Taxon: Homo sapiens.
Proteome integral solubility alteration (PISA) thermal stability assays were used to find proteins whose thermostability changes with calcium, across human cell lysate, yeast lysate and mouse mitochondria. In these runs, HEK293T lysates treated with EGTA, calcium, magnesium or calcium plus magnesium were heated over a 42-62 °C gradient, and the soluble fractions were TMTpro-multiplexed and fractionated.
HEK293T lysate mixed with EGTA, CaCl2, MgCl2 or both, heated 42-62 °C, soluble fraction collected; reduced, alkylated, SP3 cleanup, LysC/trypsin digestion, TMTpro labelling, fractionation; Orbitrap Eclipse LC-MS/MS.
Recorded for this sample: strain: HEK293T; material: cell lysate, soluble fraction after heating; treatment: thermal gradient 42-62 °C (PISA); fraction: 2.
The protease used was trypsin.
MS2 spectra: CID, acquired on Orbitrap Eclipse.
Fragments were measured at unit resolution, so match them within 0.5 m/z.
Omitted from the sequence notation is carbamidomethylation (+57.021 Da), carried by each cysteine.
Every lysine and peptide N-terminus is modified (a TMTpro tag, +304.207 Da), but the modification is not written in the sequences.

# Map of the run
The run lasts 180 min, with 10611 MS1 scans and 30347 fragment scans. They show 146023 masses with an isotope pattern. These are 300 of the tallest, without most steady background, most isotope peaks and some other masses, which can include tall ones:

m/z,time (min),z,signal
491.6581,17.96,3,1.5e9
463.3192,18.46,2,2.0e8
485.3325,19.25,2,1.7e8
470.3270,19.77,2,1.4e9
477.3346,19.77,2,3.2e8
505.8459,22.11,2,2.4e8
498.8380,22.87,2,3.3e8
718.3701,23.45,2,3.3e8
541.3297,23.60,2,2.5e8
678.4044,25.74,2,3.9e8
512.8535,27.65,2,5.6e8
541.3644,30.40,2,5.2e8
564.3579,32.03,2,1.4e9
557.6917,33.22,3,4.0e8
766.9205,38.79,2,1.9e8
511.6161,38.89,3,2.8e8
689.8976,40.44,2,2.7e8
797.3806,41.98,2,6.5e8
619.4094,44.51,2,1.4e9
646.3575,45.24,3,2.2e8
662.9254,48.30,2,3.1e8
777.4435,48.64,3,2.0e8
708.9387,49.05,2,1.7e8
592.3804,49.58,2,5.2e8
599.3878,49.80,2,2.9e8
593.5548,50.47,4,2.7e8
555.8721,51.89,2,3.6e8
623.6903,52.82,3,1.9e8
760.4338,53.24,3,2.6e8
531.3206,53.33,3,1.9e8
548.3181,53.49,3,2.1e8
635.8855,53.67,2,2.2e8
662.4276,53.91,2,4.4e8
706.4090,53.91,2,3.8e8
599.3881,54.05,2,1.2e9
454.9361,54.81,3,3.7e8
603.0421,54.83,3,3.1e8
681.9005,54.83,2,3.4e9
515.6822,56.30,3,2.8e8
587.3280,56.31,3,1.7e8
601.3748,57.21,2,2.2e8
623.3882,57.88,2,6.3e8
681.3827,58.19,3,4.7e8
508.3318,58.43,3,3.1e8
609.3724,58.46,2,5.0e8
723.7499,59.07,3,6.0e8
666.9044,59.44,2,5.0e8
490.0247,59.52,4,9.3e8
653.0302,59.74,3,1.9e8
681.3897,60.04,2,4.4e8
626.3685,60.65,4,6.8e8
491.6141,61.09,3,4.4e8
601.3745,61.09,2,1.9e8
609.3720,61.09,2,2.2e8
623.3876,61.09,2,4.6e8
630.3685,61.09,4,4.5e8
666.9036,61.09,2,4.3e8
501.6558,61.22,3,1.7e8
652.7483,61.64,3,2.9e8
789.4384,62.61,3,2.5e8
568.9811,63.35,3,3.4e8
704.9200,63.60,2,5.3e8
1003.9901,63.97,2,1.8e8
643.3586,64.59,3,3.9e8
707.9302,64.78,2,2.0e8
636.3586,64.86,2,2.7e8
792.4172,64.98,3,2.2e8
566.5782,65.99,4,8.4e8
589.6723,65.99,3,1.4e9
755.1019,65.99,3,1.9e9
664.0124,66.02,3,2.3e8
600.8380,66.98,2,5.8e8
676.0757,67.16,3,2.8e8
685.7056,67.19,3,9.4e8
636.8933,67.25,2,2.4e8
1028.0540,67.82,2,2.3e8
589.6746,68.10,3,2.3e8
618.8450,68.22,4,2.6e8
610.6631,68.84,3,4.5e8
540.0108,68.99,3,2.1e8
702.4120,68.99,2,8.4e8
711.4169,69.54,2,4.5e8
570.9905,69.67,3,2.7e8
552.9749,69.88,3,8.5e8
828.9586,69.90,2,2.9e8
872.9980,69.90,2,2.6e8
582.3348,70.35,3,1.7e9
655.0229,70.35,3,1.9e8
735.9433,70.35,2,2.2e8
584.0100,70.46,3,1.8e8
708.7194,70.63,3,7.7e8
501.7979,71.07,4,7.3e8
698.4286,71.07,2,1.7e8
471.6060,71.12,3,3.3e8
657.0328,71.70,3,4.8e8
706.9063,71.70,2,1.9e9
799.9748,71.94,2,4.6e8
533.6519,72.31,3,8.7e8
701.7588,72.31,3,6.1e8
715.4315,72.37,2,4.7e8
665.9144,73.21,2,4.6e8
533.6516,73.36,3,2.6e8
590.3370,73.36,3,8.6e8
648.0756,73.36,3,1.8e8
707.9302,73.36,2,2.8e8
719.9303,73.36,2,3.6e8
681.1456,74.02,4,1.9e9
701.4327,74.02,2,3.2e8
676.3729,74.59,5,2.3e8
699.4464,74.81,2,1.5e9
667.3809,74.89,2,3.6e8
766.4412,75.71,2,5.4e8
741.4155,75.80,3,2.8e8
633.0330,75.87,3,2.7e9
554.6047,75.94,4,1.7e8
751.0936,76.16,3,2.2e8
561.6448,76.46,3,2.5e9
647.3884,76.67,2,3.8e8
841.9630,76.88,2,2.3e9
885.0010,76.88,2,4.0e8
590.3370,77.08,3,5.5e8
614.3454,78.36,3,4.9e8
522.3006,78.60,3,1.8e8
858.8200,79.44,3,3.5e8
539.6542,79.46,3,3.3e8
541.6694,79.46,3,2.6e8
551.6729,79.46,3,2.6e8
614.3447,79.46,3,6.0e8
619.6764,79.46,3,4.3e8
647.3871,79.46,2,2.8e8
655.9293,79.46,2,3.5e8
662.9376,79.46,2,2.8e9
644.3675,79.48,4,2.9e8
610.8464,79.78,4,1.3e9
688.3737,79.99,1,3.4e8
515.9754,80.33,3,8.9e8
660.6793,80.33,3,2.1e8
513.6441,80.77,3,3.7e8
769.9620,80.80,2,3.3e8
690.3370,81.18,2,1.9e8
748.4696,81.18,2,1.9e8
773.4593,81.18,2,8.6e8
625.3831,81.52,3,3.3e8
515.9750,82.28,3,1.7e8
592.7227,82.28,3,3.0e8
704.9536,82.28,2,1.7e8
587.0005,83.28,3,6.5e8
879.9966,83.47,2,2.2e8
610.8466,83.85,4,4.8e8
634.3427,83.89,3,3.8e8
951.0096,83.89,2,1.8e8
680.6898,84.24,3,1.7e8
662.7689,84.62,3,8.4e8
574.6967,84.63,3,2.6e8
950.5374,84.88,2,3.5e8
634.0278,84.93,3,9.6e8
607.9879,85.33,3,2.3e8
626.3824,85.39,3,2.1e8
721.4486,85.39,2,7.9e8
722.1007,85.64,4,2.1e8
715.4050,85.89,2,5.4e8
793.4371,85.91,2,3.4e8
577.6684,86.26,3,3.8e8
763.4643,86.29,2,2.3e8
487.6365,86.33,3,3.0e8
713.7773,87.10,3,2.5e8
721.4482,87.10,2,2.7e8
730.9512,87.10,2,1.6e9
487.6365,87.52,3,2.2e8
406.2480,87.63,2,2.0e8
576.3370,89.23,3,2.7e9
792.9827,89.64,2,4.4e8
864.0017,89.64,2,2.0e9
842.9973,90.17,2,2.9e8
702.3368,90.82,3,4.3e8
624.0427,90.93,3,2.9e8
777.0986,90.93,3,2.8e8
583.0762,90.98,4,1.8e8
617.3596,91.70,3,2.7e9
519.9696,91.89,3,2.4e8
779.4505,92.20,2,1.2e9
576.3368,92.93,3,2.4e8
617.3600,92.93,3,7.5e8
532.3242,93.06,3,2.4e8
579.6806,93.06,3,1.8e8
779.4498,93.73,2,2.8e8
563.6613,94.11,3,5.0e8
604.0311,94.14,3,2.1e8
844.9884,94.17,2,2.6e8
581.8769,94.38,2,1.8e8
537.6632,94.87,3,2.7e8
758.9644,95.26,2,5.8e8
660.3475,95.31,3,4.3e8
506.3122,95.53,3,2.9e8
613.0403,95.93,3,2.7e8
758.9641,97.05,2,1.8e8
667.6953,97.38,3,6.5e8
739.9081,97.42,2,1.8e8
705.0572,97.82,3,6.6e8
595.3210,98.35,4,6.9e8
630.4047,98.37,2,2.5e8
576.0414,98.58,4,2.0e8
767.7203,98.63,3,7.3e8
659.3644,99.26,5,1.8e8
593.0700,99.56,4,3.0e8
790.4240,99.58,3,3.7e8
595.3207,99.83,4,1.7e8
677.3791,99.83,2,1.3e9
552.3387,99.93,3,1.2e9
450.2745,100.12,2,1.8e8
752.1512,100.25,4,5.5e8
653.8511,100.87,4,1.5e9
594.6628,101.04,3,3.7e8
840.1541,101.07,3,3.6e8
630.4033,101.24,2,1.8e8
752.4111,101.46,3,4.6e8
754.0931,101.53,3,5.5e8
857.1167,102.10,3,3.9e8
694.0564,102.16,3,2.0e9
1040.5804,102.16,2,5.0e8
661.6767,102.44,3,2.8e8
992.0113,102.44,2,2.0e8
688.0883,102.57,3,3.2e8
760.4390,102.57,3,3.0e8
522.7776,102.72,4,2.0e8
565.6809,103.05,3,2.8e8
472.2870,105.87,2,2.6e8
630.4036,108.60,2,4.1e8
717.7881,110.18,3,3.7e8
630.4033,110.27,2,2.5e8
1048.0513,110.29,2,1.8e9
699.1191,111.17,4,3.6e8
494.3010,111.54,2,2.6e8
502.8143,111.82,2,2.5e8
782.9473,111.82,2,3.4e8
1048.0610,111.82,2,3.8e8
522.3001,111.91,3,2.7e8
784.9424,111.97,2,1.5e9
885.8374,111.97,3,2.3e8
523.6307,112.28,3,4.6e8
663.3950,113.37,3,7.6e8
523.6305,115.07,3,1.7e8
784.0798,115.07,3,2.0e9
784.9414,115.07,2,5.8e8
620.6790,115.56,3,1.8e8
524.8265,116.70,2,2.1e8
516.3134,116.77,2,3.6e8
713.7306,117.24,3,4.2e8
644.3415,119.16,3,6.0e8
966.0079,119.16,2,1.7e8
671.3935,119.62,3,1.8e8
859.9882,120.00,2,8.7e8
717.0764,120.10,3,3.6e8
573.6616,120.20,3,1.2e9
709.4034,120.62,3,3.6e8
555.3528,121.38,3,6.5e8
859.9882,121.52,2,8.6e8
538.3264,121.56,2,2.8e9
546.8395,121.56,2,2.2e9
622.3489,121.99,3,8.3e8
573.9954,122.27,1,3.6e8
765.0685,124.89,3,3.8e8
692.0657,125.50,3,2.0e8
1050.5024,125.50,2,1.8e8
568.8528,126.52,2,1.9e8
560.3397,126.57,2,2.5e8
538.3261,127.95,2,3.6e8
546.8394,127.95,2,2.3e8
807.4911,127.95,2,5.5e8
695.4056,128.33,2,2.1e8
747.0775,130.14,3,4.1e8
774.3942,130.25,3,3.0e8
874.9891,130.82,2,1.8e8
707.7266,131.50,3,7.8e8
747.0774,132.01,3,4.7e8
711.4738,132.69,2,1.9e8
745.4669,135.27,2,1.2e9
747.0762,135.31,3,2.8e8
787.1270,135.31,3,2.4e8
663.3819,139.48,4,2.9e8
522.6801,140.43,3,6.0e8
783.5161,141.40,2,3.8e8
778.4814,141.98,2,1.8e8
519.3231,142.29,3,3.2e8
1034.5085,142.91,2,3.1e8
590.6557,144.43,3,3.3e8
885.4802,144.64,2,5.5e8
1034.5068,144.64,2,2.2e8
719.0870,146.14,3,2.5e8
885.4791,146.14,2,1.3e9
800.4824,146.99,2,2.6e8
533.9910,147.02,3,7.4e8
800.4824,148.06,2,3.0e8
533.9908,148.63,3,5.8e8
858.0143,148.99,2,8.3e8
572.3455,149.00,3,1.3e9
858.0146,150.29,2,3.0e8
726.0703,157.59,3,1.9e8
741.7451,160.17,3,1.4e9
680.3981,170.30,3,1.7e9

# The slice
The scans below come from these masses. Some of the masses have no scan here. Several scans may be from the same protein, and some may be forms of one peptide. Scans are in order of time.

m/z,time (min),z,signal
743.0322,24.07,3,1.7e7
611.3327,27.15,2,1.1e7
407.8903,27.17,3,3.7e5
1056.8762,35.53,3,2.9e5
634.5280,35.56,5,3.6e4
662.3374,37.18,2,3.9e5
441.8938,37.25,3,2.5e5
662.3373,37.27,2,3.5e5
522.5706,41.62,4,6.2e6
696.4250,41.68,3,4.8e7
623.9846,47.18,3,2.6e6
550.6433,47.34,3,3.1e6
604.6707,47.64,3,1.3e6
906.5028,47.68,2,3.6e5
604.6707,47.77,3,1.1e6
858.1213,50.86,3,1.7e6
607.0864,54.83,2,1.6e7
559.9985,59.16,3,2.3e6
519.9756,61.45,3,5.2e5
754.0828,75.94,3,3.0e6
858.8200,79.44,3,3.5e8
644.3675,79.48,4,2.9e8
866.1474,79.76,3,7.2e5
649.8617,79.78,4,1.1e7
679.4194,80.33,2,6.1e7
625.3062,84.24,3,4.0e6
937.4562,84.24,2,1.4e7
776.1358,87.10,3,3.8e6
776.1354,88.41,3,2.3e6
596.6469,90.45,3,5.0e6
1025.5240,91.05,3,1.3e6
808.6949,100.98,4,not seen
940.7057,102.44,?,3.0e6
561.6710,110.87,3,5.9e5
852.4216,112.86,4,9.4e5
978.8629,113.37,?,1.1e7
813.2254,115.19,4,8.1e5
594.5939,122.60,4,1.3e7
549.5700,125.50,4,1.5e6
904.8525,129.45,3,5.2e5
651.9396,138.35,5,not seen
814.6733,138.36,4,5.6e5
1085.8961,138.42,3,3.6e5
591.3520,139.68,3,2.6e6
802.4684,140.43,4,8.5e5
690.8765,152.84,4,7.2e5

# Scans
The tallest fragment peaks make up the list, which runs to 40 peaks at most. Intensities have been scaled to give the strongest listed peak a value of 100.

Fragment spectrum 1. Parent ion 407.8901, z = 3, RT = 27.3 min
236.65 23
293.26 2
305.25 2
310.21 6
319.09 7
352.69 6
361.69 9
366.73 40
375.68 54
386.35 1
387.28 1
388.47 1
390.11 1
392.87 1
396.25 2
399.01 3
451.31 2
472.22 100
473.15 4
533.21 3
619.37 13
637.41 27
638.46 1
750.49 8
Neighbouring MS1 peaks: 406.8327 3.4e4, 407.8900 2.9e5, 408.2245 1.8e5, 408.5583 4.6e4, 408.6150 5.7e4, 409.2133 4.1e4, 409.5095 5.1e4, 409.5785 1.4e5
Shortlist: {"MNSLPAER": 0.90}
Peak labels:
236.65,y(4)²⁺
366.73,b(4)-H2O²⁺
375.68,b(4)²⁺
472.22,y(4)
473.15,y(4) iso1
533.21,b(2)-NH3
619.37,b(3)-H2O
637.41,b(3)
638.46,b(3) iso1
750.49,b(4)

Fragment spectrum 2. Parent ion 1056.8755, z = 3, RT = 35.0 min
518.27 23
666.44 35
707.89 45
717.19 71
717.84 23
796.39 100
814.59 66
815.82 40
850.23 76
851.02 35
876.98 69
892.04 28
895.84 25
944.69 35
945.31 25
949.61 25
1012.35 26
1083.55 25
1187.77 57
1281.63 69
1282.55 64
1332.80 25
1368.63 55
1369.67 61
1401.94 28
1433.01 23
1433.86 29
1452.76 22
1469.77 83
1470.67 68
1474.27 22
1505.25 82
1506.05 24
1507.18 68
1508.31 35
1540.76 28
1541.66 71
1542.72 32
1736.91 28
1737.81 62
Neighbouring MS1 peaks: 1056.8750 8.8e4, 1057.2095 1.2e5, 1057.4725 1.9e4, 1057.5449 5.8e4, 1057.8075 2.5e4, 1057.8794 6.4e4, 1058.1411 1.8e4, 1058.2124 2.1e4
Shortlist: {"PAEKPAETPVATSPTATDSTSGDSSR": 0.90}
Peak labels:
518.27,b(4)²⁺
666.44,b(7)²⁺
717.19,b(8)²⁺
796.39,y(8)
892.04,b(12)-H2O²⁺
944.69,b(13)²⁺
1012.35,y(10)
1083.55,y(11)
1281.63,y(13)
1282.55,y(13) iso1
1368.63,y(14)
1401.94,b(23)-H2O²⁺
1433.01,b(8)
1452.76,y(15)-NH3
1469.77,y(15)
1470.67,y(15) iso1
1540.76,y(16)
1736.91,y(18)

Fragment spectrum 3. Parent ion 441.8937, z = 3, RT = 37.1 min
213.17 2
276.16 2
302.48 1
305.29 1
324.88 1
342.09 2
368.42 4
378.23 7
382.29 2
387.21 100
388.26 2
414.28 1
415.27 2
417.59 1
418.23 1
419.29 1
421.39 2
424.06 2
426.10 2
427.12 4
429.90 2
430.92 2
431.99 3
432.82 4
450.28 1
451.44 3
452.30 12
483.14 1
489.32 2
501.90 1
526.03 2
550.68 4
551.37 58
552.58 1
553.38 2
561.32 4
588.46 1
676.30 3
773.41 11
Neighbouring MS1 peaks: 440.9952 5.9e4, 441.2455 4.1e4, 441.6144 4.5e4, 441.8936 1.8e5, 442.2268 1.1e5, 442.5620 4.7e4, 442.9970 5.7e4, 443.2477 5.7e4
Shortlist: {"FVPDECPR": 0.99}
Peak labels:
378.23,y(6)-H2O²⁺
387.21,y(6)²⁺
452.30,b(1)
551.37,b(2)
561.32,y(4)
676.30,y(5)
773.41,y(6)

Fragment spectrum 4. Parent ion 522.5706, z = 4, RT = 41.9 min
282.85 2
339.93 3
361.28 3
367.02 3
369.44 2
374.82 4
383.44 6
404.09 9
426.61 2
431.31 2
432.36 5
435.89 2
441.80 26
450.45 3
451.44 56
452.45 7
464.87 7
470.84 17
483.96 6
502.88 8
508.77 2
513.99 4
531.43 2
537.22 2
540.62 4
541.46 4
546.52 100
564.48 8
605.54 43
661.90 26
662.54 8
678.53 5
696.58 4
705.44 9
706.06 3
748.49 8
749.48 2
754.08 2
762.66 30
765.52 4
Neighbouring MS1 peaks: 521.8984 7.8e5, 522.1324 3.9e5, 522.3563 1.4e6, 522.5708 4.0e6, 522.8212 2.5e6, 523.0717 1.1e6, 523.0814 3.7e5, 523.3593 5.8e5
Shortlist: {"KTQDQISNIK": 0.99}
Peak labels:
339.93,y(3)²⁺
383.44,y(4)²⁺
451.44,y(1)
452.45,y(1) iso1
483.96,b(3)²⁺
541.46,b(4)²⁺
546.52,y(2)-H2O
564.48,y(2)
605.54,b(5)²⁺
661.90,b(6)²⁺
678.53,y(3)
705.44,b(7)²⁺
748.49,y(4)-NH3
749.48,y(4)-NH3 iso1
762.66,b(8)²⁺
765.52,y(4)

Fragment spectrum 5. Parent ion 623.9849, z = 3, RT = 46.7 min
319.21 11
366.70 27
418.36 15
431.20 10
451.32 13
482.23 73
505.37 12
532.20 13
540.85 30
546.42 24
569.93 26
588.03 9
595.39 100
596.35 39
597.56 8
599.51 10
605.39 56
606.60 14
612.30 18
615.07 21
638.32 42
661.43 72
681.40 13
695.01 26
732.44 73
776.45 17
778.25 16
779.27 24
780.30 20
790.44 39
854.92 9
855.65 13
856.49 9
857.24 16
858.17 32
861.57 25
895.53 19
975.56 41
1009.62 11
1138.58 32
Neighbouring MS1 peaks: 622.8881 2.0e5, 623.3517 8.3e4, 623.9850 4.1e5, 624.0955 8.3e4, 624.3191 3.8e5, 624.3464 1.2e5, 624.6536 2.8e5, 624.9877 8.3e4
Shortlist: {"LQDEANYHLYGSR": 0.99}
Peak labels:
319.21,y(3)
366.70,y(6)²⁺
418.36,b(1)
482.23,y(4)
505.37,y(8)²⁺
540.85,y(9)²⁺
546.42,b(2)
569.93,b(7)²⁺
595.39,y(5)
596.35,y(5) iso1
605.39,y(10)²⁺
638.32,b(8)²⁺
661.43,b(3)
695.01,b(9)²⁺
732.44,y(6)
776.45,b(10)²⁺
790.44,b(4)
861.57,b(5)
895.53,y(7)
975.56,b(6)
1009.62,y(8)
1138.58,b(7)

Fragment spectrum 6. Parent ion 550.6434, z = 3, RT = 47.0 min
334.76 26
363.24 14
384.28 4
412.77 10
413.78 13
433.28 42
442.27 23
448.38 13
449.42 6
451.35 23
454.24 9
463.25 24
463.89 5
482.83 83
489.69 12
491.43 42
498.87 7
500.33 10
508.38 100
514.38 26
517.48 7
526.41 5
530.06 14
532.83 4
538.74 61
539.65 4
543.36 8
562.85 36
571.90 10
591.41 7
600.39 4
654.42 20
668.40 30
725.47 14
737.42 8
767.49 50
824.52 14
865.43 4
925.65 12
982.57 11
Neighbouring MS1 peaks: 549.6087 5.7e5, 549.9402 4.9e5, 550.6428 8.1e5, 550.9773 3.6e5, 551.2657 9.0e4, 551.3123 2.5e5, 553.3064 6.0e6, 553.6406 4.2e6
Shortlist: {"SVYLGTGCGK": 0.99}
Peak labels:
334.76,y(3)²⁺
363.24,y(4)²⁺
384.28,b(4)²⁺
412.77,b(5)²⁺
413.78,y(5)²⁺
433.28,y(1)-H2O or y(6)-H2O²⁺
442.27,y(6)²⁺
451.35,y(1)
463.25,b(6)²⁺ or a(2)
482.83,b(7)-H2O²⁺
491.43,b(2)
498.87,y(7)²⁺
508.38,y(2)
562.85,b(8)-H2O²⁺
591.41,b(9)-H2O²⁺
600.39,b(9)²⁺
654.42,b(3)
668.40,y(3)
725.47,y(4)
767.49,b(4)
824.52,b(5)
865.43,y(6)-H2O
925.65,b(6)
982.57,b(7)

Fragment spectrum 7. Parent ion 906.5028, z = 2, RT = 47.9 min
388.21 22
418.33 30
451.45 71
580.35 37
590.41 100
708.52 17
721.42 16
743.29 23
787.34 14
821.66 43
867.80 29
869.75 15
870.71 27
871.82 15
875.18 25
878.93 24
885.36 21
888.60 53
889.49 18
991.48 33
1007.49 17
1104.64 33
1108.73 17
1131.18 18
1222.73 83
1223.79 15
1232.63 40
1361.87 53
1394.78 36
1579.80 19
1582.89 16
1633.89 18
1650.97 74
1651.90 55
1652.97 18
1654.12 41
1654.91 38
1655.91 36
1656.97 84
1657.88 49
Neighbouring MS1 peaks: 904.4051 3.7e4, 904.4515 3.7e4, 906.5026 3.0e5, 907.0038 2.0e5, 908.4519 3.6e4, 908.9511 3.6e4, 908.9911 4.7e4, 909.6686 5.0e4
Shortlist: {"LGDNTGELQEK": 0.99}
Peak labels:
418.33,b(1)
451.45,y(1)
580.35,y(2)
590.41,b(3)
708.52,y(3)
787.34,b(5)-H2O
821.66,y(4)
991.48,b(7)
1007.49,y(6)
1104.64,b(8)
1108.73,y(7)
1222.73,y(8)
1223.79,y(8) iso1
1232.63,b(9)
1361.87,b(10)
1394.78,y(10)

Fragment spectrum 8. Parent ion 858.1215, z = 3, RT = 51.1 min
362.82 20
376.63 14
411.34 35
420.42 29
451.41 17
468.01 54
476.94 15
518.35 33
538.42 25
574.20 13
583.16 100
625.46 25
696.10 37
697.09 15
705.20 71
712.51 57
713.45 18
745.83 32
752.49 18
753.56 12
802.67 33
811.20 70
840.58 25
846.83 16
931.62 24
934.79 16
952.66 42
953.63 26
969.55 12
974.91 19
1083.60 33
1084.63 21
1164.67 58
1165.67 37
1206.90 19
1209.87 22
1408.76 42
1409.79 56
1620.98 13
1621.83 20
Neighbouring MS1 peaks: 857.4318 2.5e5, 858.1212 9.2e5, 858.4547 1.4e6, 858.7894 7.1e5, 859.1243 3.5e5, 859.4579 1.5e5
Shortlist: {"VNPHSLPDPEVNEQSSSK": 0.99}
Peak labels:
376.63,b(4)²⁺
420.42,b(5)²⁺
451.41,y(1)
476.94,b(6)²⁺
518.35,b(2)
538.42,y(2)
583.16,b(8)²⁺
625.46,y(3)
696.10,b(10)²⁺
705.20,y(10)²⁺
712.51,y(4)
713.45,y(4) iso1
745.83,b(11)²⁺
752.49,b(4)
802.67,b(12)²⁺
811.20,y(12)²⁺
840.58,y(5)
952.66,b(6)
953.63,b(6) iso1
969.55,y(6)
974.91,b(15)²⁺
1083.60,y(7)
1084.63,y(7) iso1
1164.67,b(8)
1165.67,b(8) iso1
1408.76,y(10)
1620.98,y(12)

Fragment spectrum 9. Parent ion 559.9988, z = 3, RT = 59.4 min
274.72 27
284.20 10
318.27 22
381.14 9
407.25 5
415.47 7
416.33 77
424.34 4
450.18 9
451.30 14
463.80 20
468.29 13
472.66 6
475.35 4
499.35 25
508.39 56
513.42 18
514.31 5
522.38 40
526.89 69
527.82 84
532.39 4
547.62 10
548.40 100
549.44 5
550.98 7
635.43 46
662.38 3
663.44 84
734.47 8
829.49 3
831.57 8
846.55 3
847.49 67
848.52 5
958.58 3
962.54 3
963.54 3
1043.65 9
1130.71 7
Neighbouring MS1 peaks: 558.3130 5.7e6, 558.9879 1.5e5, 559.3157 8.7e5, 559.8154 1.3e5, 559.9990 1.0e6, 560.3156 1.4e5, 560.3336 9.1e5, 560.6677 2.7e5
Shortlist: {"AVGMPSPVSPK": 0.99}
Peak labels:
274.72,y(2)²⁺
318.27,y(3)²⁺
381.14,b(5)²⁺
407.25,y(5)-H2O²⁺
415.47,b(6)-H2O²⁺
416.33,y(5)²⁺
424.34,b(6)²⁺
451.30,y(1)
463.80,b(7)-H2O²⁺
472.66,b(7)²⁺
475.35,b(2)
499.35,y(7)-H2O²⁺
508.39,y(7)²⁺
513.42,b(8)-H2O²⁺
522.38,b(8)²⁺
532.39,b(3)
548.40,y(2)
549.44,y(2) iso1
635.43,y(3)
663.44,b(4)
734.47,y(4)
829.49,b(6)-H2O
831.57,y(5)
847.49,b(6)
848.52,b(6) iso1
1043.65,b(8)
1130.71,b(9)

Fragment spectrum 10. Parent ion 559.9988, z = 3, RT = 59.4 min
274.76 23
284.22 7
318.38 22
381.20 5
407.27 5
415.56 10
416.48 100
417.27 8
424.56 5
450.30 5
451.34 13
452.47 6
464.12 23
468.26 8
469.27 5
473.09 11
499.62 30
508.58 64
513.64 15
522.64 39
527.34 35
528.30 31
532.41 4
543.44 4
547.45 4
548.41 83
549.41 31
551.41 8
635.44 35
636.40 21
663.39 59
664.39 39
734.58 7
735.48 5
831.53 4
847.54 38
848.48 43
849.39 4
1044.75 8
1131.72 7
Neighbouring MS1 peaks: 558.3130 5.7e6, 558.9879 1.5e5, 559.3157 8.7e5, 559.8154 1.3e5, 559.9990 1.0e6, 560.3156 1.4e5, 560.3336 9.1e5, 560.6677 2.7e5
The same precursor as scan 9 and at about the same time. Recurring here: that scan's y(2), y(2)²⁺, y(3), y(3)²⁺, y(4), y(5), y(5)²⁺ and y(7)²⁺.
Shortlist: {"AVGMPSPVSPK": 0.99}
Peak labels:
274.76,y(2)²⁺
318.38,y(3)²⁺
407.27,y(5)-H2O²⁺
416.48,y(5)²⁺
424.56,b(6)²⁺
451.34,y(1)
452.47,y(1) iso1
464.12,b(7)-H2O²⁺
473.09,b(7)²⁺
508.58,y(7)²⁺
513.64,b(8)-H2O²⁺
522.64,b(8)²⁺
532.41,b(3)
548.41,y(2)
549.41,y(2) iso1
635.44,y(3)
663.39,b(4)
734.58,y(4)
831.53,y(5)
847.54,b(6)

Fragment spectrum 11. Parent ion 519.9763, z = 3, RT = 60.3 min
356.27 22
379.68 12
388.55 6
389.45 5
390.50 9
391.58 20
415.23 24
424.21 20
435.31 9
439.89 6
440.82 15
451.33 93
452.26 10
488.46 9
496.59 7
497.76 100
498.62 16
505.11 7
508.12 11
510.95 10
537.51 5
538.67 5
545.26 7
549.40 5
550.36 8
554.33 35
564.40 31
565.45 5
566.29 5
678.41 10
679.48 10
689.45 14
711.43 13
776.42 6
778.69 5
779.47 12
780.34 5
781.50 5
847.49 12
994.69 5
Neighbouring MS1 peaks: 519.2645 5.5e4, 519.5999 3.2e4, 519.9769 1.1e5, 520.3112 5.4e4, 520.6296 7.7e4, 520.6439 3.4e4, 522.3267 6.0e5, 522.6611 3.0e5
Shortlist: {"AAEISAM[+15.9949]LK": 0.99}
Peak labels:
356.27,y(3)²⁺
379.68,b(5)-H2O²⁺
391.58,y(4)²⁺
415.23,b(6)-H2O²⁺
424.21,b(6)²⁺
435.31,y(5)²⁺
451.33,y(1)
452.26,y(1) iso1
497.76,b(7)²⁺
545.26,b(8)-H2O²⁺
554.33,b(8)²⁺
564.40,y(2)
565.45,y(2) iso1
689.45,b(4)
711.43,y(3)
776.42,b(5)
847.49,b(6)

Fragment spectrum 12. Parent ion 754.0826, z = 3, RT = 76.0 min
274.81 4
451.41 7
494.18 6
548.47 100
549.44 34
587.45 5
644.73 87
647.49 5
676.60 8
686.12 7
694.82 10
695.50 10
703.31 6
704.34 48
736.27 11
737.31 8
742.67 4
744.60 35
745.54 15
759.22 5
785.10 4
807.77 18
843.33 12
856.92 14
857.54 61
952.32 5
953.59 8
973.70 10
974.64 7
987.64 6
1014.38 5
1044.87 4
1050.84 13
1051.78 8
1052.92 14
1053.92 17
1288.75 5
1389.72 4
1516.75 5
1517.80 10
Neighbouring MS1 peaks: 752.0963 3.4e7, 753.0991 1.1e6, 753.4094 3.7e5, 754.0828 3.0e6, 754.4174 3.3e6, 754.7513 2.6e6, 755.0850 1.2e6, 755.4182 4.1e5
Shortlist: {"RSYQFWDTQPVPK": 0.99}
Peak labels:
451.41,y(1)
548.47,y(2) or b(2)
644.73,b(7)²⁺
647.49,y(3)
686.12,b(8)-H2O²⁺
694.82,b(8)²⁺
744.60,y(4)
745.54,y(4) iso1
759.22,b(9)²⁺
807.77,b(10)²⁺
856.92,y(11)²⁺ or b(11)²⁺
973.70,y(6)
974.64,y(6) iso1
1516.75,b(9)

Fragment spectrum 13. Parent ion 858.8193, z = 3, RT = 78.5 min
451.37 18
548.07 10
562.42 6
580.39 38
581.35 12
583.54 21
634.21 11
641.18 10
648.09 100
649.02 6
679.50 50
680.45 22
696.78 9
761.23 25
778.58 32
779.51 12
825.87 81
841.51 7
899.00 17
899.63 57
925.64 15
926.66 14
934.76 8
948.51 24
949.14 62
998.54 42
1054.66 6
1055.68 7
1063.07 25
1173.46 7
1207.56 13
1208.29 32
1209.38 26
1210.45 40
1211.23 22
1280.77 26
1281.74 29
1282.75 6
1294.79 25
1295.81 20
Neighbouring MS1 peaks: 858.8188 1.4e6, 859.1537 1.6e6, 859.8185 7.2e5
Shortlist: {"KVEEAEPEEFVVEK": 0.99}
Peak labels:
451.37,y(1)
548.07,b(4)²⁺
562.42,y(2)-H2O
580.39,y(2)
581.35,y(2) iso1
583.54,b(5)²⁺ or y(7)-H2O²⁺
641.18,y(8)²⁺
648.09,b(6)²⁺
679.50,y(3)
680.45,y(3) iso1
696.78,b(7)²⁺ or y(9)-H2O²⁺
761.23,b(8)²⁺
778.58,y(4)
779.51,y(4) iso1
825.87,b(9)²⁺
899.00,b(10)²⁺
925.64,y(5)
948.51,b(11)²⁺
998.54,b(12)²⁺
1054.66,y(6)
1063.07,b(13)²⁺
1280.77,y(8)
1294.79,b(6)
1295.81,b(6) iso1

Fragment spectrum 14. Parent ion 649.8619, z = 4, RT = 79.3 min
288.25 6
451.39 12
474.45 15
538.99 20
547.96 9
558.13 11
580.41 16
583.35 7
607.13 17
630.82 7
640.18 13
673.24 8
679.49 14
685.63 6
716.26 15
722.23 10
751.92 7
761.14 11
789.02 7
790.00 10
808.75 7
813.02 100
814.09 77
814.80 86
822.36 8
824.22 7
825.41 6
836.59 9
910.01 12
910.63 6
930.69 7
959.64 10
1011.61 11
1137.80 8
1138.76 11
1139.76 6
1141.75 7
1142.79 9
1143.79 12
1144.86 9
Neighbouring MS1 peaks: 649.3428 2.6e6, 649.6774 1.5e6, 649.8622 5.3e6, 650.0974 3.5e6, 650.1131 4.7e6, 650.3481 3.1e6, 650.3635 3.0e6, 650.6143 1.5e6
Compared with scan 13, this peptide measures about 21.98 Da heavier. The peaks in common include that scan's b(4)²⁺, b(8)²⁺, y(1), y(2) and y(3). Shifted by that mass, divided by the ion's charge: that scan's b(10)²⁺ to 910.01, b(11)²⁺ to 959.64.
Shortlist: {"KVEEAEPEEFVVEK + a sodium ion in place of a proton (+21.982 Da) (site open)": 0.90}
Peak labels:
451.39,y(1)
538.99,y(6)²⁺ or b(4)-H2O²⁺
547.96,b(4)²⁺
580.41,y(2)
583.35,b(5)²⁺
679.49,y(3)
716.26,y(9)²⁺
761.14,b(8)²⁺
808.75,a(2)
836.59,b(2) or b(9)²⁺
910.01,b(10)²⁺
930.69,y(13)²⁺
959.64,b(11)²⁺
1137.80,a(5)

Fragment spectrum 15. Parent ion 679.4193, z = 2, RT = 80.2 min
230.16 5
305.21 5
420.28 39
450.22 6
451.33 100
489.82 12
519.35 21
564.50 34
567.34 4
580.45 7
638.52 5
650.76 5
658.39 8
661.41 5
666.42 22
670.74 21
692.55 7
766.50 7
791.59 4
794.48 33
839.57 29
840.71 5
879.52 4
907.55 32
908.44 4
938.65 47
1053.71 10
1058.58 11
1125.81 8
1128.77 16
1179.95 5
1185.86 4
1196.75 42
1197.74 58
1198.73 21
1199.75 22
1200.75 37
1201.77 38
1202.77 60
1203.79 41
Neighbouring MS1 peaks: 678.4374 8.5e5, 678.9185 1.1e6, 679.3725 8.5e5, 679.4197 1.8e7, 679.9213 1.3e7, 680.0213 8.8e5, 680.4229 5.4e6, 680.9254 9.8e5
Shortlist: no peptide assigned

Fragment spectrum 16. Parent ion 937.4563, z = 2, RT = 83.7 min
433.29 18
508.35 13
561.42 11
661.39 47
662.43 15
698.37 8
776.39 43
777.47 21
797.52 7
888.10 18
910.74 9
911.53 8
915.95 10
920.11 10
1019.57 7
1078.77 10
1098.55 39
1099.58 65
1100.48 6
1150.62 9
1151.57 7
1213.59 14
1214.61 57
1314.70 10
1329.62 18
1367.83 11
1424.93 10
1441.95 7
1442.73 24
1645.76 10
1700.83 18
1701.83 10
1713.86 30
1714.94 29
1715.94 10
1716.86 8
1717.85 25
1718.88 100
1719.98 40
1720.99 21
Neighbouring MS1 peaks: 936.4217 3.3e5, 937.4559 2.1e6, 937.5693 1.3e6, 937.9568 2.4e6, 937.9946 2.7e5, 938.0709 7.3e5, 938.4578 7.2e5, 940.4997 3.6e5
Shortlist: {"QIDDGWMYGTVER": 0.99}
Peak labels:
433.29,b(1)
561.42,y(5)
661.39,b(3)
662.43,b(3) iso1
776.39,b(4)
777.47,b(4) iso1
1019.57,b(6)
1098.55,y(9)
1150.62,b(7)
1151.57,b(7) iso1
1213.59,y(10)

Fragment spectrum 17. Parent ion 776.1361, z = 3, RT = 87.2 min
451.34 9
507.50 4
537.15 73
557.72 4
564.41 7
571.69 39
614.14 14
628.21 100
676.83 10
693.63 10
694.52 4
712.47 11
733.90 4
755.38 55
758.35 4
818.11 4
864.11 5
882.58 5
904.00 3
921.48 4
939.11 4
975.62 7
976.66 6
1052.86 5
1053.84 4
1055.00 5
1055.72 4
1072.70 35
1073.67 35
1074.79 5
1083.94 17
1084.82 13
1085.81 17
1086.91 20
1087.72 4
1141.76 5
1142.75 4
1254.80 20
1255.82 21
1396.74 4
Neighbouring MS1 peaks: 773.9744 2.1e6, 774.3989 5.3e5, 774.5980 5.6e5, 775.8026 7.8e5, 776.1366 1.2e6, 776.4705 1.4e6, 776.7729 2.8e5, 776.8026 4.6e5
Shortlist: {"EKFQIPPNAELK": 0.99}
Peak labels:
451.34,y(1)
507.50,b(3)²⁺
537.15,y(7)²⁺
564.41,y(2)
571.69,b(4)²⁺
628.21,b(5)²⁺
676.83,b(6)²⁺
693.63,y(3)
694.52,y(3) iso1
975.62,y(6)
1055.72,y(7)-NH3
1072.70,y(7)
1141.76,b(4)
1142.75,b(4) iso1
1254.80,b(5)

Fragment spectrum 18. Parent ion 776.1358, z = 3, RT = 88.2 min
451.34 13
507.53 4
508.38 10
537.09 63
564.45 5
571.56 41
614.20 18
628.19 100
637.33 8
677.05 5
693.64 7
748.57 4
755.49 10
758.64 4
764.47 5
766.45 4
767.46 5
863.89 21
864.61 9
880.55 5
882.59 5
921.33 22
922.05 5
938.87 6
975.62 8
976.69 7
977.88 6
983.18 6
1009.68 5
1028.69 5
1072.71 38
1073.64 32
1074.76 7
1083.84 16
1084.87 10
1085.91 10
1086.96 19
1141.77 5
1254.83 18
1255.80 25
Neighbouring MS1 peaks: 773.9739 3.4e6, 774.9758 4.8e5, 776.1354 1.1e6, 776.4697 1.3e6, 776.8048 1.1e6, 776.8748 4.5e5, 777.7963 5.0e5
Same precursor as scan 17. The peaks in common include scan 17's b(5), b(5)²⁺, y(1), y(2), y(3), y(6), y(7) and y(7)²⁺.
Shortlist: {"EKFQIPPNAELK": 0.99}
Peak labels:
451.34,y(1)
507.53,b(3)²⁺
537.09,y(7)²⁺
564.45,y(2)
571.56,b(4)²⁺
628.19,b(5)²⁺
693.64,y(3)
764.47,y(4)
975.62,y(6)
1072.71,y(7)
1073.64,y(7) iso1
1141.77,b(4)
1254.83,b(5)

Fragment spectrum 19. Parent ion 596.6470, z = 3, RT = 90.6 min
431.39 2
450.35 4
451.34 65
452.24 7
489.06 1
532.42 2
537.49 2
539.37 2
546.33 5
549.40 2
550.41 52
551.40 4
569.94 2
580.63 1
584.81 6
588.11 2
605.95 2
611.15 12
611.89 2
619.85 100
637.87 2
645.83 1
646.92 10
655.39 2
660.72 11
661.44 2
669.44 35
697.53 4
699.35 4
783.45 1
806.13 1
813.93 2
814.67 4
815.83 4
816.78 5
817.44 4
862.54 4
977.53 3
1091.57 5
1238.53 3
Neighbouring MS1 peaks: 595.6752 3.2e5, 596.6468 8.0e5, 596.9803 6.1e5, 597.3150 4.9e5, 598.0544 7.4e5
Shortlist: {"FSCYDNFVK": 0.99}
Peak labels:
451.34,y(1)
532.42,y(2)-H2O
539.37,b(2)
546.33,b(6)²⁺
550.41,y(2)
551.40,y(2) iso1
611.15,b(7)-H2O²⁺
619.85,b(7)²⁺
660.72,b(8)-H2O²⁺ or y(8)-NH3²⁺
697.53,y(3)
699.35,b(3)
862.54,b(4)
977.53,b(5)
1091.57,b(6)
1238.53,b(7)

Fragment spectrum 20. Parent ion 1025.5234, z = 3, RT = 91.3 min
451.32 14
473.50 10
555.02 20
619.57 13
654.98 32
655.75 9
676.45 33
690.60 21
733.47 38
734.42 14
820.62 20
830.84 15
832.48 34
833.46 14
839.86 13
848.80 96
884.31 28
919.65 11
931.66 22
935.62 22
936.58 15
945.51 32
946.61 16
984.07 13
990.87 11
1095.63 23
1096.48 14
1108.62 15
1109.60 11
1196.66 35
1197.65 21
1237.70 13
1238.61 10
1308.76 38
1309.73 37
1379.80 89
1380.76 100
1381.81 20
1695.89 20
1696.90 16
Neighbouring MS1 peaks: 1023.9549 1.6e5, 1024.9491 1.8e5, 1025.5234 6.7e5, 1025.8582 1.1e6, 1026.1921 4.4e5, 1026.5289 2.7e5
Shortlist: {"DNQGILYEAAPTSTLTCDSGPQK": 0.99}
Peak labels:
451.32,y(1)
473.50,b(6)²⁺
555.02,b(7)²⁺
619.57,b(8)²⁺
654.98,b(9)²⁺
676.45,y(3)
690.60,b(10)²⁺
733.47,y(4)
734.42,y(4) iso1
820.62,y(5)
832.48,b(5)
833.46,b(5) iso1
848.80,y(13)²⁺
884.31,y(14)²⁺
919.65,y(15)²⁺
935.62,y(6)
936.58,y(6) iso1
945.51,b(6)
946.61,b(6) iso1
984.07,y(16)²⁺
990.87,b(16)²⁺
1095.63,y(7)
1096.48,y(7) iso1
1108.62,b(7)
1109.60,b(7) iso1
1196.66,y(8)
1197.65,y(8) iso1
1237.70,b(8)
1238.61,b(8) iso1
1308.76,b(9)
1309.73,y(9)
1379.80,b(10)
1695.89,y(13)
1696.90,y(13) iso1

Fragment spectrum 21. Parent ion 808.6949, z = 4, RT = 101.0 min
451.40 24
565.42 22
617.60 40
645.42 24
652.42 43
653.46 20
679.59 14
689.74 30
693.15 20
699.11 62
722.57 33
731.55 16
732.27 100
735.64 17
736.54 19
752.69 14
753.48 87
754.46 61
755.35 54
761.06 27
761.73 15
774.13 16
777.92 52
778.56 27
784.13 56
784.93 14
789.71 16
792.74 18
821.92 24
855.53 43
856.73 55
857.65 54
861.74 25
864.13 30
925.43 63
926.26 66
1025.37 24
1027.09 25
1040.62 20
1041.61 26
Shortlist: {"NPETRPSAAQLLEHPFVSSITSNK": 0.90}
Peak labels:
451.40,y(1)
565.42,y(2)
645.42,b(3)
652.42,y(3)
653.46,y(3) iso1
731.55,b(17)³⁺
735.64,b(11)²⁺
736.54,y(4)-NH3
753.48,y(4)
761.06,y(11)²⁺
789.71,b(19)³⁺
856.73,b(13)²⁺
925.43,b(14)²⁺
1040.62,y(7)

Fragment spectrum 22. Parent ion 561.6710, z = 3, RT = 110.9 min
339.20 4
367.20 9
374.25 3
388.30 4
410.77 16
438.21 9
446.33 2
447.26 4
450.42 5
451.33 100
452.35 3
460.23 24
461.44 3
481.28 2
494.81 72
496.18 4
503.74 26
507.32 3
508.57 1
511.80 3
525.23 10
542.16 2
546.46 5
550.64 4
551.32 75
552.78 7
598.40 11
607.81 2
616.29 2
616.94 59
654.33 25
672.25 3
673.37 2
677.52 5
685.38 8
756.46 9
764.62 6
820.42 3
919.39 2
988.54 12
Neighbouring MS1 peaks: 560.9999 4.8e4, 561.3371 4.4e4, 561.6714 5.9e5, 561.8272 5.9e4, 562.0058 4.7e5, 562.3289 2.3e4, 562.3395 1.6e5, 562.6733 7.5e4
Shortlist: {"AAPEM[+15.9949]VSLLK": 0.99}
Peak labels:
410.77,b(5)²⁺
447.26,b(2)
451.33,y(1)
452.35,y(1) iso1
460.23,b(6)²⁺
494.81,b(7)-H2O²⁺
503.74,b(7)²⁺
546.46,y(2)-H2O
551.32,b(8)-H2O²⁺
607.81,b(9)-H2O²⁺
616.94,b(9)²⁺
654.33,y(9)²⁺
677.52,y(3)
764.62,y(4)
820.42,b(5)
919.39,b(6)
988.54,b(7)-H2O

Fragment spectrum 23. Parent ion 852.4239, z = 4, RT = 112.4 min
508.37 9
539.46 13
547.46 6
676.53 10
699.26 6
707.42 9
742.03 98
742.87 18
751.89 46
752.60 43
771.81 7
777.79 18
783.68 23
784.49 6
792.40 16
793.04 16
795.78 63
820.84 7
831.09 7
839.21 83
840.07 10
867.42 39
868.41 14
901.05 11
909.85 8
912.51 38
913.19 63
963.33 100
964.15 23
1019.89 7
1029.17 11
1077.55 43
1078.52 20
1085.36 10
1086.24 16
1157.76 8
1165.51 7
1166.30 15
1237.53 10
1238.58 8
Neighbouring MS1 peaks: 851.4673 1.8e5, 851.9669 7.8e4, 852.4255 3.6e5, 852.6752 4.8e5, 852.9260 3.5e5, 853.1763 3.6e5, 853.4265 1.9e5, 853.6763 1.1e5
Shortlist: {"NQCCPICNMTFSSPVVAQSHYLGK": 0.99}
Peak labels:
508.37,y(2)
539.46,b(6)²⁺
547.46,b(2)
676.53,b(8)²⁺
707.42,b(3)
742.03,b(9)²⁺
751.89,y(11)²⁺
777.79,y(18)³⁺
792.40,b(10)²⁺
795.78,y(12)²⁺
839.21,y(13)²⁺
867.42,b(4)
868.41,b(4) iso1
909.85,b(12)²⁺
912.51,y(14)²⁺
963.33,y(15)²⁺
1077.55,b(6)
1078.52,b(6) iso1
1165.51,y(18)²⁺
1237.53,b(7)
1238.58,b(7) iso1

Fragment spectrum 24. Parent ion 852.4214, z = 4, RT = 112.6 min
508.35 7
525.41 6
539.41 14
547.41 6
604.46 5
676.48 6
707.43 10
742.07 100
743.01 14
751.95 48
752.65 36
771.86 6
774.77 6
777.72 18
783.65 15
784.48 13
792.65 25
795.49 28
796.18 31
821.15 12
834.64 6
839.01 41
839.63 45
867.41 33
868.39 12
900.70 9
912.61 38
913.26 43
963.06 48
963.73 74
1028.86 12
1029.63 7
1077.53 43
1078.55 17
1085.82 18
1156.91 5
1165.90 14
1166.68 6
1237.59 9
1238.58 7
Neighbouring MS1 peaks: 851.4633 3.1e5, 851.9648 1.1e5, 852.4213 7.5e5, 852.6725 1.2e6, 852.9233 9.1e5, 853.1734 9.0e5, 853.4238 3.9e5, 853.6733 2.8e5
The same precursor as scan 23 and at about the same time. Recurring here: scan 23's y(2), y(11)²⁺, y(12)²⁺, y(13)²⁺, y(14)²⁺, y(15)²⁺, y(18)²⁺ and y(18)³⁺.
Shortlist: {"NQCCPICNMTFSSPVVAQSHYLGK": 0.99}
Peak labels:
508.35,y(2)
539.41,b(6)²⁺
547.41,b(2)
676.48,b(8)²⁺
707.43,b(3)
742.07,b(9)²⁺
751.95,y(11)²⁺
777.72,y(18)³⁺
792.65,b(10)²⁺
795.49,y(12)²⁺
839.01,y(13)²⁺
867.41,b(4)
868.39,b(4) iso1
900.70,b(12)-H2O²⁺ or y(21)³⁺
912.61,y(14)²⁺
963.06,y(15)²⁺
1028.86,y(16)²⁺
1077.53,b(6)
1078.55,b(6) iso1
1085.82,y(17)²⁺
1165.90,y(18)²⁺
1237.59,b(7)
1238.58,b(7) iso1

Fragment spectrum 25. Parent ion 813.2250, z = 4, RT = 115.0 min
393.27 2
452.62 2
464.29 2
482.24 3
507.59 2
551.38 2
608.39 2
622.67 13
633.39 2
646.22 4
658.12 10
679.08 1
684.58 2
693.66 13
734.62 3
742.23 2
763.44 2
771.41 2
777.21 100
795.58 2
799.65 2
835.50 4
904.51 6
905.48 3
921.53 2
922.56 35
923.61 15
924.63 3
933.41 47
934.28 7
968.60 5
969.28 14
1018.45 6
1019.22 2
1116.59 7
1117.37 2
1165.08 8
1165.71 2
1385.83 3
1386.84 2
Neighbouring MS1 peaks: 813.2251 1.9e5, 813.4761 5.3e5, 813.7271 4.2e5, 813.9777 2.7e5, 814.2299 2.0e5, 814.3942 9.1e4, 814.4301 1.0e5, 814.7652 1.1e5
Shortlist: {"SLQTTSPPVVAPGNENGLAVPVPLRK": 0.90}
Peak labels:
507.59,y(6)²⁺
622.67,y(15)³⁺
633.39,b(3)
646.22,y(16)³⁺
658.12,b(10)²⁺
693.66,b(11)²⁺
777.21,y(20)³⁺
835.50,b(5)
904.51,b(6)-H2O
922.56,b(6)
923.61,b(6) iso1
933.41,y(15)²⁺
1116.59,b(8)
1165.71,y(8)-H2O
1385.83,b(11)
1386.84,b(11) iso1

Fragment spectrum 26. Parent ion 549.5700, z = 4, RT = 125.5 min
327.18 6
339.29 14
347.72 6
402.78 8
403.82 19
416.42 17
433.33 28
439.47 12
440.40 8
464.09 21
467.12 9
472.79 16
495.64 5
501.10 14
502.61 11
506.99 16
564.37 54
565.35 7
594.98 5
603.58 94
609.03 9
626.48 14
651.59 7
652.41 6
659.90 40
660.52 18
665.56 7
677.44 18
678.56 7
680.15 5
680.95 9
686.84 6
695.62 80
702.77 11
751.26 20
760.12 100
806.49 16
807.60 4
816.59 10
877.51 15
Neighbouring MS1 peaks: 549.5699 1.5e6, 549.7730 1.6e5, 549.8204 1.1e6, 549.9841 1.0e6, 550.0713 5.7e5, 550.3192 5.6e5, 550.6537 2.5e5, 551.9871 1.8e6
Shortlist: {"QMLEALNFLHSKR": 0.99}
Peak labels:
347.72,y(3)²⁺
416.42,y(4)²⁺
433.33,b(1)
439.47,b(5)²⁺
564.37,b(2)
565.35,b(2) iso1
603.58,y(7)²⁺
626.48,b(8)²⁺
659.90,y(8)²⁺
677.44,b(3)
678.56,b(3) iso1
695.62,y(9)²⁺
760.12,y(10)²⁺
806.49,b(4)
816.59,y(11)²⁺
877.51,b(5)

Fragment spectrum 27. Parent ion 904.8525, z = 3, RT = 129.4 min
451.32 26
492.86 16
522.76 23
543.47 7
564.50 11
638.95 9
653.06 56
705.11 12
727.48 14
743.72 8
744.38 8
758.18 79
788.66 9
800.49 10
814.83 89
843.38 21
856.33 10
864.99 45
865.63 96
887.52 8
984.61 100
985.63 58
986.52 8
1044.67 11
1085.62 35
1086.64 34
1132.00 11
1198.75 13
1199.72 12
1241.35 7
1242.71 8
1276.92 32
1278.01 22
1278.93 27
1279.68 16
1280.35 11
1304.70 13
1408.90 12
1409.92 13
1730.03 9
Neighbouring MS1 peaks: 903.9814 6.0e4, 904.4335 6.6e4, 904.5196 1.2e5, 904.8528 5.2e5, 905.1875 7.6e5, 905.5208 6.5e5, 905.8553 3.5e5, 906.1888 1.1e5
Shortlist: {"CFKPYPLITPCYIK": 0.99}
Peak labels:
451.32,y(1)
492.86,y(5)²⁺
522.76,b(3)²⁺
543.47,y(6)²⁺
564.50,y(2)
653.06,b(5)²⁺
705.11,y(9)²⁺
727.48,y(3)
758.18,b(7)²⁺
814.83,b(8)²⁺
856.33,b(9)-H2O²⁺ or b(9)-NH3²⁺
864.99,b(9)²⁺
887.52,y(4)
984.61,y(5)
985.63,y(5) iso1
1044.67,b(3)
1085.62,y(6)
1132.00,b(13)²⁺
1198.75,y(7)
1199.72,y(7) iso1
1304.70,b(5)
1408.90,y(9)
1409.92,y(9) iso1

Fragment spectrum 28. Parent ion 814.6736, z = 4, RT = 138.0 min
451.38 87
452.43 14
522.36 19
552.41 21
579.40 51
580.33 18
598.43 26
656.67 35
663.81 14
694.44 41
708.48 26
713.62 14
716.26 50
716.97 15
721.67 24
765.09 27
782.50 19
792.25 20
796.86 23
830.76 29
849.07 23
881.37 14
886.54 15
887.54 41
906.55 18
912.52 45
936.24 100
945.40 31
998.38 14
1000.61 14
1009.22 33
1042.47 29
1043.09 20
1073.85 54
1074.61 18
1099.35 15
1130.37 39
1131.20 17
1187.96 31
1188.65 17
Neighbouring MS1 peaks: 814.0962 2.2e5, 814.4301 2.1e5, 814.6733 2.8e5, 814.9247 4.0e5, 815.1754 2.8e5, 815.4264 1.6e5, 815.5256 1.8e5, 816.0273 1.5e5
Shortlist: {"KLMTIMDSMNDQELDSTDGAK": 0.99}
Peak labels:
451.38,y(1)
452.43,y(1) iso1
522.36,y(2)
579.40,y(3)
580.33,y(3) iso1
598.43,b(5)²⁺
694.44,y(4)
721.67,b(7)²⁺
765.09,b(8)²⁺
830.76,b(9)²⁺
887.54,b(10)²⁺
936.24,b(11)-H2O²⁺
945.40,b(11)²⁺
1009.22,b(12)²⁺
1073.85,b(13)²⁺
1130.37,b(14)²⁺
1187.96,b(15)²⁺

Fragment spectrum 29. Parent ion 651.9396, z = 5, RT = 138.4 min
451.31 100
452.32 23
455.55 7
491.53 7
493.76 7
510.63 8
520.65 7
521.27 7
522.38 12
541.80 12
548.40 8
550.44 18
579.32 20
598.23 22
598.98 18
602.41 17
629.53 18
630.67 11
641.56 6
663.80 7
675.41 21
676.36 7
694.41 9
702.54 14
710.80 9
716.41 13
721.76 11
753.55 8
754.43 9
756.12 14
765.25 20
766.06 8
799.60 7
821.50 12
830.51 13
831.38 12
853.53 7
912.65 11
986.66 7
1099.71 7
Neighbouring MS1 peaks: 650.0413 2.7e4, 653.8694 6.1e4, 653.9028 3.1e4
The same neutral mass as scan 28, in a different charge state and at about the same time. Shared peaks include that scan's b(7)²⁺, b(8)²⁺, b(9)²⁺, y(1), y(2), y(3) and y(4).
Shortlist: {"KLMTIMDSMNDQELDSTDGAK": 0.99}
Peak labels:
451.31,y(1)
452.32,y(1) iso1
491.53,b(3)²⁺
522.38,y(2)
541.80,b(4)²⁺
579.32,y(3)
675.41,y(10)-H2O²⁺
694.41,y(4)
721.76,b(7)²⁺
765.25,b(8)²⁺
830.51,b(9)²⁺

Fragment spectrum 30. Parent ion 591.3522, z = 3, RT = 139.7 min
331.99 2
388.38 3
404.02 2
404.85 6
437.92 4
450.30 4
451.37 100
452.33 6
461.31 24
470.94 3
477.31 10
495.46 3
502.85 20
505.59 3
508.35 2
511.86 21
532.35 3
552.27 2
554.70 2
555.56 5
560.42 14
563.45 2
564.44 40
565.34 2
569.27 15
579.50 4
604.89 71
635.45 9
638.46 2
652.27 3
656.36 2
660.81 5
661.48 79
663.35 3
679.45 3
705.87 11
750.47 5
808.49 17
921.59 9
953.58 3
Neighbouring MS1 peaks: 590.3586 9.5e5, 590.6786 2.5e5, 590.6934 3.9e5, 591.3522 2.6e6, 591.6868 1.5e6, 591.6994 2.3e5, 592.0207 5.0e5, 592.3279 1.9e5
Shortlist: {"LNFELTDALK": 0.99}
Peak labels:
451.37,y(1)
461.31,b(5)²⁺
502.85,b(6)-H2O²⁺
511.86,b(6)²⁺
532.35,b(2)
560.42,b(7)-H2O²⁺
564.44,y(2)
565.34,y(2) iso1
569.27,b(7)²⁺
604.89,b(8)²⁺
635.45,y(3)
661.48,b(9)²⁺ or b(3)-H2O
679.45,b(3)
750.47,y(4)
808.49,b(4)
921.59,b(5)

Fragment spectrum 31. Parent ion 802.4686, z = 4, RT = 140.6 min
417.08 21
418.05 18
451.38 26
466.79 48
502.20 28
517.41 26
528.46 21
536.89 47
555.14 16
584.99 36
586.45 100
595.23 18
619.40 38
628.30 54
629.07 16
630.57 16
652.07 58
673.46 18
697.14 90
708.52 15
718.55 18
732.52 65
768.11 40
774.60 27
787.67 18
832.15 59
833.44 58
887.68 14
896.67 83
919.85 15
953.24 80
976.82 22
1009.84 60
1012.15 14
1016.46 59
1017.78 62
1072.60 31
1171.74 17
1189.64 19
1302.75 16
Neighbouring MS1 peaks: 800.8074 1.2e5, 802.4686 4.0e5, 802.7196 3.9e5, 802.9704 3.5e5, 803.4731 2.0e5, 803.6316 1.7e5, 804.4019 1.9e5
Shortlist: {"EGQVDVASVLLEAGAAHSLATKK": 0.99}
Peak labels:
451.38,y(1)
528.46,y(4)²⁺
555.14,y(11)³⁺
584.99,y(5)²⁺
619.40,b(3)
673.46,y(14)³⁺
697.14,y(7)²⁺
708.52,b(11)²⁺
718.55,b(4)
732.52,y(8)²⁺
768.11,y(9)²⁺
832.15,y(11)²⁺
833.44,b(5)
887.68,y(12)-H2O²⁺
896.67,y(12)²⁺
953.24,y(13)²⁺
976.82,b(17)²⁺
1009.84,y(14)²⁺
1072.60,b(8)-H2O
1171.74,b(9)-H2O
1189.64,b(9)
1302.75,b(10)

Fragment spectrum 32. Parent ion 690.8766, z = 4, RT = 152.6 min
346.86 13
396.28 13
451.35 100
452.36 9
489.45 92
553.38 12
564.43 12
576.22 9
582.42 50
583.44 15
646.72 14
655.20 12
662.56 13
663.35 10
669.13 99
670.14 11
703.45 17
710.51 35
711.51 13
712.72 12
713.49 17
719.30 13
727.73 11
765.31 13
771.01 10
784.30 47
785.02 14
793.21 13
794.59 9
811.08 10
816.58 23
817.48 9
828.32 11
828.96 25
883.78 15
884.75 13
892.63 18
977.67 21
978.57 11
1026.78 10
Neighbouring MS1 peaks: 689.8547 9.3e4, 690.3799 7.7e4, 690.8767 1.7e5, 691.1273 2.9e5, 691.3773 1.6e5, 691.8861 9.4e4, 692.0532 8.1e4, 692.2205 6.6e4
Shortlist: {"LLDGIQDNYTFAQPGIQMK": 0.99}
Peak labels:
451.35,y(1)
452.36,y(1) iso1
489.45,y(6)²⁺
553.38,y(7)²⁺
564.43,y(2)-H2O
582.42,y(2)
583.44,y(2) iso1
662.56,y(9)²⁺
669.13,b(9)²⁺
703.45,b(4)
710.51,y(3)
711.51,y(3) iso1
784.30,b(11)-H2O²⁺
793.21,b(11)²⁺
794.59,y(11)²⁺
816.58,b(5)
817.48,b(5) iso1
892.63,b(13)²⁺
977.67,y(6)
978.57,y(6) iso1

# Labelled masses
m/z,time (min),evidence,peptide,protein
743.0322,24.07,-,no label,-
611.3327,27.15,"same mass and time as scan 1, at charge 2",MNSLPAER,NMT1
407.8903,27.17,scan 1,MNSLPAER,NMT1
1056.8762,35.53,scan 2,PAEKPAETPVATSPTATDSTSGDSSR,RAD23B
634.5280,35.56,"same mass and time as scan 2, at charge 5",PAEKPAETPVATSPTATDSTSGDSSR,RAD23B
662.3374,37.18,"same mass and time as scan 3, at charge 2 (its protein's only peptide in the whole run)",FVPDECPR,FKBP9 (rests on one peptide)
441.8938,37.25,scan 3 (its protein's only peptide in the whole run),FVPDECPR,FKBP9 (rests on one peptide)
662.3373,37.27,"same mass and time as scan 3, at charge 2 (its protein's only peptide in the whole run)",FVPDECPR,FKBP9 (rests on one peptide)
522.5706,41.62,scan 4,KTQDQISNIK,LASP1
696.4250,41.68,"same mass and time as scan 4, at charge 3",KTQDQISNIK,LASP1
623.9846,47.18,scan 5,LQDEANYHLYGSR,RIPK1
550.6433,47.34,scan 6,SVYLGTGCGK,CDKN2AIP
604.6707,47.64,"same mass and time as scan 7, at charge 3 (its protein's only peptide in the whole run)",LGDNTGELQEK,SSH2 (rests on one peptide)
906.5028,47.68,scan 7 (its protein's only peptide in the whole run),LGDNTGELQEK,SSH2 (rests on one peptide)
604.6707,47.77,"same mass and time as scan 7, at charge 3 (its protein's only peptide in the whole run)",LGDNTGELQEK,SSH2 (rests on one peptide)
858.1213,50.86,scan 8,VNPHSLPDPEVNEQSSSK,POP1
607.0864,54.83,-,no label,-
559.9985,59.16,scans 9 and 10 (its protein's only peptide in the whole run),AVGMPSPVSPK,AFF4 (rests on one peptide)
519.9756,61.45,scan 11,AAEISAM[+15.9949]LK,POP1
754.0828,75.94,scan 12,RSYQFWDTQPVPK,NMT1
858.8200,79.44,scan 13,KVEEAEPEEFVVEK,CBX3
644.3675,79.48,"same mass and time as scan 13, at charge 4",KVEEAEPEEFVVEK,CBX3
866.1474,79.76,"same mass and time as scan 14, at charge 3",KVEEAEPEEFVVEK with a sodium ion in place of a proton (+21.982 Da) (unlocalised),CBX3
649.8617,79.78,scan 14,"KVEEAEPEEFVVEK, carrying a sodium ion in place of a proton (+21.982 Da) at an undetermined site",CBX3
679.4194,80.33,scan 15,no label,-
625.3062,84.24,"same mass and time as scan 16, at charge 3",QIDDGWMYGTVER,LASP1
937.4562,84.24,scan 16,QIDDGWMYGTVER,LASP1
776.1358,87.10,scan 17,EKFQIPPNAELK,FKBP4
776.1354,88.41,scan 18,EKFQIPPNAELK,FKBP4
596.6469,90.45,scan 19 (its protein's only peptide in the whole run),FSCYDNFVK,C2orf69 (rests on one peptide)
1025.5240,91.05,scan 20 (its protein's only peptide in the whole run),DNQGILYEAAPTSTLTCDSGPQK,VRK3 (rests on one peptide)
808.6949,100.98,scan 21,NPETRPSAAQLLEHPFVSSITSNK,STK10
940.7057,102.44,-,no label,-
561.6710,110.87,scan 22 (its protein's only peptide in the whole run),AAPEM[+15.9949]VSLLK,GCDH (rests on one peptide)
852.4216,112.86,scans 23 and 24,NQCCPICNMTFSSPVVAQSHYLGK,ZNF346
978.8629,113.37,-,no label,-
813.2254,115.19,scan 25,SLQTTSPPVVAPGNENGLAVPVPLRK,STK10
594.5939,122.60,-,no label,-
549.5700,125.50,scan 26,QMLEALNFLHSKR,STK10
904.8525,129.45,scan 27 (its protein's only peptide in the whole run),CFKPYPLITPCYIK,FMN2 (rests on one peptide)
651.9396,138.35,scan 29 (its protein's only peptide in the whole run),KLMTIMDSMNDQELDSTDGAK,SRP54 (rests on one peptide)
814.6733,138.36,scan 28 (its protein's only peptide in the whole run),KLMTIMDSMNDQELDSTDGAK,SRP54 (rests on one peptide)
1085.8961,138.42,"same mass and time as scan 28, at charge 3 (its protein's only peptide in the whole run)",KLMTIMDSMNDQELDSTDGAK,SRP54 (rests on one peptide)
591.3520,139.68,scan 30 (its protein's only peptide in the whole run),LNFELTDALK,CPT2 (rests on one peptide)
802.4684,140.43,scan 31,EGQVDVASVLLEAGAAHSLATKK,ANK2
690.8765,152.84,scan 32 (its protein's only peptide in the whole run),LLDGIQDNYTFAQPGIQMK,TBC1D22A (rests on one peptide)

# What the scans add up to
- Scans 1 and 12: 2 peptides of Glycylpeptide N-tetradecanoyltransferase 1 (NMT1, P30419). These scans cover residues 81-88 and 115-127 of its 496 residues.
- Scans 4 and 16: 2 peptides of LIM and SH3 domain protein 1 (LASP1, Q14847). These scans cover residues 112-121 and 234-246 of its 261 residues.
- Scans 8 and 11: 2 peptides of Ribonucleases P/MRP protein subunit POP1 (POP1, Q99575). These scans cover residues 61-78 and 112-120 of its 1024 residues.
- Scans 21, 25 and 26: 3 peptides of Serine/threonine-protein kinase 10 (STK10, O94804). These scans cover residues 140-152, 278-301 and 387-412 of its 968 residues.